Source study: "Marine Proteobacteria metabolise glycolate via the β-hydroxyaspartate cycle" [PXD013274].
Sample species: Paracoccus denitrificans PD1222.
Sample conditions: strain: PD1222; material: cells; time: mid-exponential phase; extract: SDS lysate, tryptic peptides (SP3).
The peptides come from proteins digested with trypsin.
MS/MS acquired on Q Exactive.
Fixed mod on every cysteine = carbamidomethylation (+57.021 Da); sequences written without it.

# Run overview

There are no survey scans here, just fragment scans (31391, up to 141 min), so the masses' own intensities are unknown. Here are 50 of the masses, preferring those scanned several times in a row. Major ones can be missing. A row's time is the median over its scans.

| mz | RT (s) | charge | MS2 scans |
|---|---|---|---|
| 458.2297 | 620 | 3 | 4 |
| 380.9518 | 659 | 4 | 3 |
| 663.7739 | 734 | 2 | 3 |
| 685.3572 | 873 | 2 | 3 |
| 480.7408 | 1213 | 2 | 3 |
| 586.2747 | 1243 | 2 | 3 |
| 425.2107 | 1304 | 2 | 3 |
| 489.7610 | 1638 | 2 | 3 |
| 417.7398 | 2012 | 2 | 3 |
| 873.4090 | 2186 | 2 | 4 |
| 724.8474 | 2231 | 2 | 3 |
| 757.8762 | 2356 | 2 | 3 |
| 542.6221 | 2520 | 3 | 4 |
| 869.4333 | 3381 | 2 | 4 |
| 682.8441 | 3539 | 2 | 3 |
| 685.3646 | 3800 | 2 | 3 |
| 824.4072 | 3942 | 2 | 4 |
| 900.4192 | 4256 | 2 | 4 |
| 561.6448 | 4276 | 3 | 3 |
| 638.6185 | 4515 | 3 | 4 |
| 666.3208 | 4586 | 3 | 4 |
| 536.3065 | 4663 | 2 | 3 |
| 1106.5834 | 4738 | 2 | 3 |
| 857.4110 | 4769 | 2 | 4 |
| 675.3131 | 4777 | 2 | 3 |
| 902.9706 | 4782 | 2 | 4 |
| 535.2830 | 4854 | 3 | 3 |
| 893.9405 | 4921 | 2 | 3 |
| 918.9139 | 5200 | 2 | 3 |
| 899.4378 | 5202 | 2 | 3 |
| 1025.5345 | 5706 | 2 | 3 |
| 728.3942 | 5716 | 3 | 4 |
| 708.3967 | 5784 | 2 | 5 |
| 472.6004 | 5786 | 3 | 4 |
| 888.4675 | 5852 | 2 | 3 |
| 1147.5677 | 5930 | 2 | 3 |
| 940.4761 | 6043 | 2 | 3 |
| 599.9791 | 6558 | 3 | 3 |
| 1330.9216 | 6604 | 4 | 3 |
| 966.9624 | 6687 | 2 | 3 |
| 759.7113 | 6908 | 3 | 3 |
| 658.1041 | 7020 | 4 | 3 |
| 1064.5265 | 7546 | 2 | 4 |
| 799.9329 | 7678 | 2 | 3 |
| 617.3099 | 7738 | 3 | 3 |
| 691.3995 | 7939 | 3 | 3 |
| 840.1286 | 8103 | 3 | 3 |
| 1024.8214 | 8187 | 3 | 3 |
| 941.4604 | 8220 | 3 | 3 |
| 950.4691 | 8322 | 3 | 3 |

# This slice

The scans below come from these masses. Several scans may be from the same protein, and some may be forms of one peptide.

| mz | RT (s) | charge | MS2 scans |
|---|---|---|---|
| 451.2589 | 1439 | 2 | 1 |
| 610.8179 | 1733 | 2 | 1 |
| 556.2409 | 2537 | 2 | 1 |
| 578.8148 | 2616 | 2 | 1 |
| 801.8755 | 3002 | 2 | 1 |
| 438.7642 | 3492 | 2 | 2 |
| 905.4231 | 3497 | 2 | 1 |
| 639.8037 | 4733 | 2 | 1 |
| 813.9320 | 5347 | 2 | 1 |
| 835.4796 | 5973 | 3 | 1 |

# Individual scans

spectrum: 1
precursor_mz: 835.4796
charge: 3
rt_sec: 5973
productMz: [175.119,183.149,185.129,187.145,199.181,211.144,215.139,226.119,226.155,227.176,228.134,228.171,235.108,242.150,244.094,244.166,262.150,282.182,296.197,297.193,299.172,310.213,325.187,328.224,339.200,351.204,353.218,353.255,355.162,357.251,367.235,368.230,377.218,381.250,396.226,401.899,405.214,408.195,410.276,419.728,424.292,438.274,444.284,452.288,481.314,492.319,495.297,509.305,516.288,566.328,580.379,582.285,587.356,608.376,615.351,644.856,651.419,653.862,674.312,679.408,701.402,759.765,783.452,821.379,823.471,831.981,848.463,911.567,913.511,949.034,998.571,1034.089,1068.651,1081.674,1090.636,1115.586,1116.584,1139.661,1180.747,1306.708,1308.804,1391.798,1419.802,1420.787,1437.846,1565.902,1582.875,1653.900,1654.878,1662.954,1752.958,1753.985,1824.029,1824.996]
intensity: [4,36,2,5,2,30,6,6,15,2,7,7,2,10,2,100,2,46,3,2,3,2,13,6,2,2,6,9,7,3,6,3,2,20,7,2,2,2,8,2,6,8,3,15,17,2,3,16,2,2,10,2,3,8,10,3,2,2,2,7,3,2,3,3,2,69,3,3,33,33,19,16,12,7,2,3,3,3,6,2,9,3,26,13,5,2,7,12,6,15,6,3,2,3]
Ion assignments: int. LP-CO (183.149), int. LA (185.129), int. TI-CO (187.145), int. LP (211.144), int. TI (215.139), int. PQ (226.119), y2-H2O (226.155), b3 (228.134), int. AY (235.108), int. AVA (242.150), y2 (244.166), int. PLA (282.182), a4 (297.193), b4 (325.187), int. PQE (355.162), y3 (357.251), int. GLPL (381.250), int. AVAY (405.214), a5 (410.276), b5 (438.274), y4 (444.284), int. PLAVA (452.288), a6 (481.314), b6 (509.305), a7 (580.379), int. PQEGAV (582.285), b7 (608.376), int. PLAVAY (615.351), a8 (651.419), b8 (679.408), y15 2+ (783.452), y16-NH3 2+ (823.471), y16 2+ (831.981), y8 (911.567), y17 2+ (913.511), y18 2+ (949.034), y19 2+ (998.571), y20 2+ (1034.089), y10 (1081.674), y21 2+ (1090.636), y11 (1180.747), y13 (1308.804), y14 (1437.846), y15 (1565.902), y16 (1662.954)
Peptide: GGLPLAVAYPQEGAVGIRPTISIPK (prob. 99%)
Protein: Extracellular solute-binding protein, family 1 (Pden_5047, A1BC63)

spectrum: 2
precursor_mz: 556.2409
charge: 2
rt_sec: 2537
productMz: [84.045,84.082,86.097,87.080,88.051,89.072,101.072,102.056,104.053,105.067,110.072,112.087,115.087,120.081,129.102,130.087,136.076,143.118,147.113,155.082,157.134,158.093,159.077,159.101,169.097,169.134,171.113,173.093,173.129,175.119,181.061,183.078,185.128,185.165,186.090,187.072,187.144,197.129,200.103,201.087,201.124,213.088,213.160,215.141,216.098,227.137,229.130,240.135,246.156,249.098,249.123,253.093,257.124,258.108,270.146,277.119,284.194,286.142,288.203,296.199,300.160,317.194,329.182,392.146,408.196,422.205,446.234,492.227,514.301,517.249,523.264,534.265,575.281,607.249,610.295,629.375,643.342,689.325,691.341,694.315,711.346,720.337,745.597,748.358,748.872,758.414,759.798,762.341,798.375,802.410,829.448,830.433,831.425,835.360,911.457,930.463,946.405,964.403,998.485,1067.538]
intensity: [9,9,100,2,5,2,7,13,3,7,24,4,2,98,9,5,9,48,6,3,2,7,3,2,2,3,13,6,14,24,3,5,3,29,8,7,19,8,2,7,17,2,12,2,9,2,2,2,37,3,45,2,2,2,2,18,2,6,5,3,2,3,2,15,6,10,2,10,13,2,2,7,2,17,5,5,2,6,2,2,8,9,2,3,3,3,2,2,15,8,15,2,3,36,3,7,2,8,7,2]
Ion assignments: immonium E-H2O (84.045), immonium L/I (86.097), immonium E (102.056), immonium M (104.053), immonium R-NH3 (112.087), immonium F (120.081), y1-NH3 (158.093), int. DA-CO (159.077), y1 (175.119), int. DA (187.072), y2-NH3 (229.130), y2 (246.156), a2 (249.123), b2 (277.119), b3 (392.146), y4 (492.227), y5 (607.249), y6 (720.337), y7 (835.360), y8-H2O (946.405), y8 (964.403)
Peptide: FEDIDMDAR (prob. 99%)
Protein: Periplasmic binding protein (Pden_1168, A1B179)
Probable second peptide in the scan: AVDALEHQINEEAAR [z=3] - b2 (171.113), b3 (286.142), y3 (317.194), y4 (446.234), y5 (575.281), y6 (689.325), y7 (802.410), y8 (930.463)

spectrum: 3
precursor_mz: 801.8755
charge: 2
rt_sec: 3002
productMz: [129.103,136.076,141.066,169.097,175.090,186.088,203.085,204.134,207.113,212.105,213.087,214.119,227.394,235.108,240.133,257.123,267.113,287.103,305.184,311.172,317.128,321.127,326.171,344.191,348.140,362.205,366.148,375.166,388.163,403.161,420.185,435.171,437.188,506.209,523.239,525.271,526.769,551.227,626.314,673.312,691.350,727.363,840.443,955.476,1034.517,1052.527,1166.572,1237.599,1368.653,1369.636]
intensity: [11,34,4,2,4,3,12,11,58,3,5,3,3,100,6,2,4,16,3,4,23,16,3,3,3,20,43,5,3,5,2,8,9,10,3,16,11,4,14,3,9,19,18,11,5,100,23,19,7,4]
Ion assignments: y1-H2O (129.103), immonium Y (136.076), int. MA-CO (175.090), int. AN (186.088), int. MA (203.085), y2 (204.134), a2 (207.113), int. NP (212.105), int. PD (213.087), b2 (235.108), y3 (305.184), int. MAN (317.128), int. PDL (326.171), y4-H2O (344.191), b3-H2O (348.140), y4 (362.205), b3 (366.148), b4 (437.188), y5 (525.271), y10 2+ (526.769), b5 (551.227), y6 (626.314), y7 (727.363), y8 (840.443), y9 (955.476), y10-H2O (1034.517), y10 (1052.527), y11 (1166.572), y12 (1237.599), y13 (1368.653)
Peptide: AYMANPDLTTYGTGK (prob. 99%)
Protein: Periplasmic binding protein (Pden_1168, A1B179)

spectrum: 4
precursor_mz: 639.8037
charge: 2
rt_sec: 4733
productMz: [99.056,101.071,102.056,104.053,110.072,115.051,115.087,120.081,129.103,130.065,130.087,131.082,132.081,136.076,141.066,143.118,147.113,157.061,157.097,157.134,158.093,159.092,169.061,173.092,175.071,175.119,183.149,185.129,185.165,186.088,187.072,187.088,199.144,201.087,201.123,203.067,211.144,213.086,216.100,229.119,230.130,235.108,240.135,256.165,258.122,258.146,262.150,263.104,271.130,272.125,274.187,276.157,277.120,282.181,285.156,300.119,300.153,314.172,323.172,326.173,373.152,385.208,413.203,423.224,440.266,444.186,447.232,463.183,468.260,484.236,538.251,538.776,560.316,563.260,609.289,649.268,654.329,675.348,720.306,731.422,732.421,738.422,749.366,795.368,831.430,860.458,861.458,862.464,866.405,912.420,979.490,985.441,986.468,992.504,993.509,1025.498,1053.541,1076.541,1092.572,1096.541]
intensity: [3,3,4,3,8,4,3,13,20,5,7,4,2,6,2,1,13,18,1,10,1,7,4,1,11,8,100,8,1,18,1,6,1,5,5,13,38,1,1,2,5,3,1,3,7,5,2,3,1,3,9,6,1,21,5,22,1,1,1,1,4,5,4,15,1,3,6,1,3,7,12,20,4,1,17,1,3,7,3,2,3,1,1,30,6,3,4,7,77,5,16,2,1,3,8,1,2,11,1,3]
Ion assignments: immonium E (102.056), immonium F (120.081), y1-H2O (129.103), y1-NH3 (130.087), y1 (147.113), int. IA-CO (157.134), immonium W (159.092), a2 (175.071), int. PI-CO (183.149), int. IA (185.129), int. AD (187.072), b2 (203.067), int. PI (211.144), int. DP (213.086), int. AW-CO (230.130), int. DF-CO (235.108), int. AW (258.122), y2-H2O (258.146), int. DF (263.104), a3 (272.125), y2 (276.157), int. FE (277.120), int. PIA (282.181), b3 (300.119), int. DPI (326.173), int. WAD (373.152), a4 (385.208), b4 (413.203), y3 (423.224), int. AWAD (444.186), int. ADFE (463.183), int. PIAW (468.260), b5 (484.236), y4 (538.251), y9 2+ (538.776), y5 (609.289), int. PIAWAD (654.329), y6 (795.368), y7 (866.405), y8 (979.490), b9-H2O (985.441), y9 (1076.541)
Peptide: SDPIAWADFEK (prob. 99%)
Protein: Export-related chaperone CsaA (Pden_2197, A1B445)

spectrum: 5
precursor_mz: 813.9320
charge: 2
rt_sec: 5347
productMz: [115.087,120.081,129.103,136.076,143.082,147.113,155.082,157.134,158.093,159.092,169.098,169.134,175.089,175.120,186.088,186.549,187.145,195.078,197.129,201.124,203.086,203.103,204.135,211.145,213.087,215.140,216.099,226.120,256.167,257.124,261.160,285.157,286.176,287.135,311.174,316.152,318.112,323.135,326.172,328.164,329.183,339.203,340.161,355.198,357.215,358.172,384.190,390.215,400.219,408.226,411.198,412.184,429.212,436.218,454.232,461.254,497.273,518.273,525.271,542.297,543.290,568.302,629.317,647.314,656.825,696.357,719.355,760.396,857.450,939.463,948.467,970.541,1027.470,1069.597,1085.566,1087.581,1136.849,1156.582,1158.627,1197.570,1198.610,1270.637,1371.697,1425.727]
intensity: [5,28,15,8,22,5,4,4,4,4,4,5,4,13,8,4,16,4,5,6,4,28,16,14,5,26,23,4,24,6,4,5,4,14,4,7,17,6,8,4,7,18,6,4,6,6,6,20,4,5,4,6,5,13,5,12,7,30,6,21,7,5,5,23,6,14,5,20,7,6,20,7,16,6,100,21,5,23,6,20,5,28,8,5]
Ion assignments: a2 (115.087), y1-H2O (129.103), b2 (143.082), y1 (147.113), int. NA-CO (158.093), immonium W (159.092), int. AP (169.098), int. NA (186.088), int. LT-CO (187.145), int. LT-H2O (197.129), y2 (204.135), int. PD (213.087), int. LT (215.140), int. TN (216.099), b3 (256.167), int. ALT (286.176), int. TNA (287.135), int. LTN-H2O (311.174), int. PDI (326.172), int. LTN (329.183), b4-H2O (339.203), b4 (357.215), int. TNAP (384.190), y3 (390.215), int. ALTN (400.219), b5-NH3 (454.232), y4 (461.254), y5 (518.273), b6-NH3 (525.271), b6 (542.297), y10 2+ (543.290), int. PDIIE (568.302), y6 (647.314), y7 (760.396), y10 (1085.566), y12 (1270.637), y13 (1371.697)
Peptide: AALTNAPDIIEGAWGK (prob. 99%)
Protein: Extracellular solute-binding protein, family 1 (Pden_5047, A1BC63)

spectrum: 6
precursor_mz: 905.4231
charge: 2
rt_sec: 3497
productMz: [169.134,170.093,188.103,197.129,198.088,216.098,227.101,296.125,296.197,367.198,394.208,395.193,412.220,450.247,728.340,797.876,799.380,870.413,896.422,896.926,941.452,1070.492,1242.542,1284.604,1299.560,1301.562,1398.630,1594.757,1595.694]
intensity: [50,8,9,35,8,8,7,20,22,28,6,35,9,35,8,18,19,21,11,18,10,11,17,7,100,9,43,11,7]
Ion assignments: int. PV-CO (169.134), a2 (188.103), int. PV (197.129), b2-H2O (198.088), b2 (216.098), b3-NH3 (296.125), int. PVV (296.197), b4-H2O (394.208), b4-NH3 (395.193), b4 (412.220), y4 (450.247), y6 (728.340), y16 2+ (797.876), y7 (799.380), y8 (870.413), parent-H2O 2+ (896.422), parent-H2O 2+ M+1 (896.926), y9 (941.452), y10 (1070.492), y12 (1242.542), y13 (1299.560), y14 (1398.630), y16 (1594.757)
Peptide: QSPVVGGDEAAAYDAGFR (prob. 99%)
Protein: Periplasmic binding protein (Pden_1168, A1B179)

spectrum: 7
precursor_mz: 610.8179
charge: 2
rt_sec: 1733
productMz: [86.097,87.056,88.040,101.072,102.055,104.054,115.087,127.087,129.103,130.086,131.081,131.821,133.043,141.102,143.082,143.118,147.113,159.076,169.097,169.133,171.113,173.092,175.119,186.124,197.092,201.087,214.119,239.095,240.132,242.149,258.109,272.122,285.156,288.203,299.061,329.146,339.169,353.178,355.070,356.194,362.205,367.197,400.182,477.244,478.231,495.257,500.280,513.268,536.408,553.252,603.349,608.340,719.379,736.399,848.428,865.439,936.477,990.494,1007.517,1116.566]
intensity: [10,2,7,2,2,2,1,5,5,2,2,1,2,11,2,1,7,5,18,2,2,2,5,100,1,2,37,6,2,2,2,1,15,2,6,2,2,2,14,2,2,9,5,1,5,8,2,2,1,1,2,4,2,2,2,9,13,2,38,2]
Ion assignments: immonium L/I (86.097), a1 (87.056), immonium Q (101.072), immonium E (102.055), int. AA-CO (115.087), y1-H2O (129.103), y1-NH3 (130.086), int. AA (143.082), int. VA-CO (143.118), y1 (147.113), int. VA (171.113), int. AE-CO (173.092), a2 (186.124), b2-NH3 (197.092), int. AE (201.087), b2 (214.119), int. QI (242.149), int. EQ (258.109), int. AAE (272.122), b3 (285.156), int. AEQ (329.146), b4-NH3 (339.169), b4 (356.194), y3 (367.197), int. AAEQ (400.182), y4-H2O (477.244), y4-NH3 (478.231), y4 (495.257), y5 (608.340), y6-NH3 (719.379), y6 (736.399), y7 (865.439), y8 (936.477), y9-NH3 (990.494), y9 (1007.517)
Peptide: NVAAEQIQGYK (prob. 99%)
Protein: Periplasmic binding protein (Pden_1168, A1B179)

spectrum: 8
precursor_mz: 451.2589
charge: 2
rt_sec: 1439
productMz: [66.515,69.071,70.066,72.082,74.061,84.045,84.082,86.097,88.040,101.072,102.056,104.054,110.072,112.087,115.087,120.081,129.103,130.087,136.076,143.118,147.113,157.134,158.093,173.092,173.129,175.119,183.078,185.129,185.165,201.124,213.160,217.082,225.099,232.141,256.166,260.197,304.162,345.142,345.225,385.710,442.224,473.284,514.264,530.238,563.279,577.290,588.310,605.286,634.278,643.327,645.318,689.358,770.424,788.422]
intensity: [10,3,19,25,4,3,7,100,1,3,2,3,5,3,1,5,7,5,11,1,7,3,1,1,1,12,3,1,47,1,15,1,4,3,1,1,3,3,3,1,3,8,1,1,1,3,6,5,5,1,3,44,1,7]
Ion assignments: immonium V (72.082), immonium T (74.061), immonium Q-NH3 (84.045), immonium L/I (86.097), immonium D (88.040), immonium Q (101.072), immonium R-NH3 (112.087), y1-NH3 (158.093), int. VT-CO (173.129), y1 (175.119), a2 (185.165), int. VT (201.124), b2 (213.160), int. TD (217.082), y2 (232.141), int. TDQ (345.142), y3 (345.225), y7-H2O 2+ (385.710), y4 (473.284), y5 (588.310), y6 (689.358), y7-H2O (770.424), y7 (788.422)
Peptide: IVTDQIGR (prob. 99%)
Protein: Periplasmic binding protein (Pden_1168, A1B179)

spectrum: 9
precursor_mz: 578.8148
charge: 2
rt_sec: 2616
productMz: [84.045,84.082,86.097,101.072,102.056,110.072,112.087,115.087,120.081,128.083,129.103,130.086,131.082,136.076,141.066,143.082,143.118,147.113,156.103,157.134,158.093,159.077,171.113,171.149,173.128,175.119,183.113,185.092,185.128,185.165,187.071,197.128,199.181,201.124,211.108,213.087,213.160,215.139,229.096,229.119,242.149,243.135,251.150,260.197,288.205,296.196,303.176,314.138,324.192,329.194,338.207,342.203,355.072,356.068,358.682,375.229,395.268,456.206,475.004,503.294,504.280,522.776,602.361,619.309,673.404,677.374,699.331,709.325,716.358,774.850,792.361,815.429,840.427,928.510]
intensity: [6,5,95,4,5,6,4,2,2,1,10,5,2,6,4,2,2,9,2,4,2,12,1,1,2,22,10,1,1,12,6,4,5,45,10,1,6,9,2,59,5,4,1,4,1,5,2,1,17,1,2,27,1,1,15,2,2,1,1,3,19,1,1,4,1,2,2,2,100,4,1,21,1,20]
Ion assignments: immonium E-H2O (84.045), immonium L/I (86.097), a1 (102.056), immonium R-NH3 (112.087), y1-NH3 (158.093), y1 (175.119), int. PD-CO (185.092), int. VI-CO (185.165), int. VP (197.128), a2 (201.124), b2-H2O (211.108), int. PD (213.087), int. VI (213.160), b2 (229.119), int. PDT (314.138), b3-H2O (324.192), b3 (342.203), y6 2+ (358.682), y4 (504.280), y5 (619.309), y6-NH3 (699.331), y6 (716.358), y7 (815.429), y8 (928.510)
Peptide: EVIVPDTVER (prob. 99%)
Protein: Periplasmic binding protein (Pden_1168, A1B179)

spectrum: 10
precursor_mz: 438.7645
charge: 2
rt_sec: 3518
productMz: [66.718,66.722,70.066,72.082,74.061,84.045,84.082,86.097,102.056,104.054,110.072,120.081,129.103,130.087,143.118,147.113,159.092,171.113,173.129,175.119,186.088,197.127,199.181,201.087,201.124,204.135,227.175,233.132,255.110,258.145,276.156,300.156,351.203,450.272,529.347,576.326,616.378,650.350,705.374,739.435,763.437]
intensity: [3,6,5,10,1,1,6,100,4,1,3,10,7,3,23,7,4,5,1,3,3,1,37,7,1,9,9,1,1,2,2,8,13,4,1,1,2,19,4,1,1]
Ion assignments: immonium V (72.082), immonium E-H2O (84.045), immonium K-NH3 (84.082), immonium L/I (86.097), immonium E (102.056), immonium F (120.081), y1-H2O (129.103), y1-NH3 (130.087), y1 (147.113), a2 (199.181), int. AE (201.087), y2 (204.135), b2 (227.175), int. AEV (300.156), y3 (351.203), y4 (450.272), y6 (650.350), y7 (763.437)
Peptide: LIAEVFGK (prob. 99%)
Protein: Periplasmic binding protein (Pden_1168, A1B179)

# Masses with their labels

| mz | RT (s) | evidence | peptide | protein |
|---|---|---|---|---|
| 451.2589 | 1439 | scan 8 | IVTDQIGR | Periplasmic binding protein (A1B179) |
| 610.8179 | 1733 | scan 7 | NVAAEQIQGYK | Periplasmic binding protein (A1B179) |
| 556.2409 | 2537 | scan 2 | FEDIDMDAR | Periplasmic binding protein (A1B179) |
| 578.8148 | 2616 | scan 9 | EVIVPDTVER | Periplasmic binding protein (A1B179) |
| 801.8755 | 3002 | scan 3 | AYMANPDLTTYGTGK | Periplasmic binding protein (A1B179) |
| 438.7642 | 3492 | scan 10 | LIAEVFGK | Periplasmic binding protein (A1B179) |
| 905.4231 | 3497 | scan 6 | QSPVVGGDEAAAYDAGFR | Periplasmic binding protein (A1B179) |
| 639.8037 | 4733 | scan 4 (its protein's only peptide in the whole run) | SDPIAWADFEK | Export-related chaperone CsaA (A1B445) (rests on one peptide) |
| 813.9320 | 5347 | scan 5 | AALTNAPDIIEGAWGK | Extracellular solute-binding protein, family 1 (A1BC63) |
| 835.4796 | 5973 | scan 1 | GGLPLAVAYPQEGAVGIRPTISIPK | Extracellular solute-binding protein, family 1 (A1BC63) |

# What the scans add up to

- Scans 1 and 5: 2 peptides of Extracellular solute-binding protein, family 1 (Pden_5047, A1BC63). These scans cover residues 101-116 and 233-257 of its 338 residues.
- Scans 2, 3, 6, 7, 8, 9 and 10: 7 peptides of Periplasmic binding protein (Pden_1168, A1B179). These scans cover residues 30-47, 152-169, 174-181, 214-228, 241-251 and 330-338 of its 353 residues.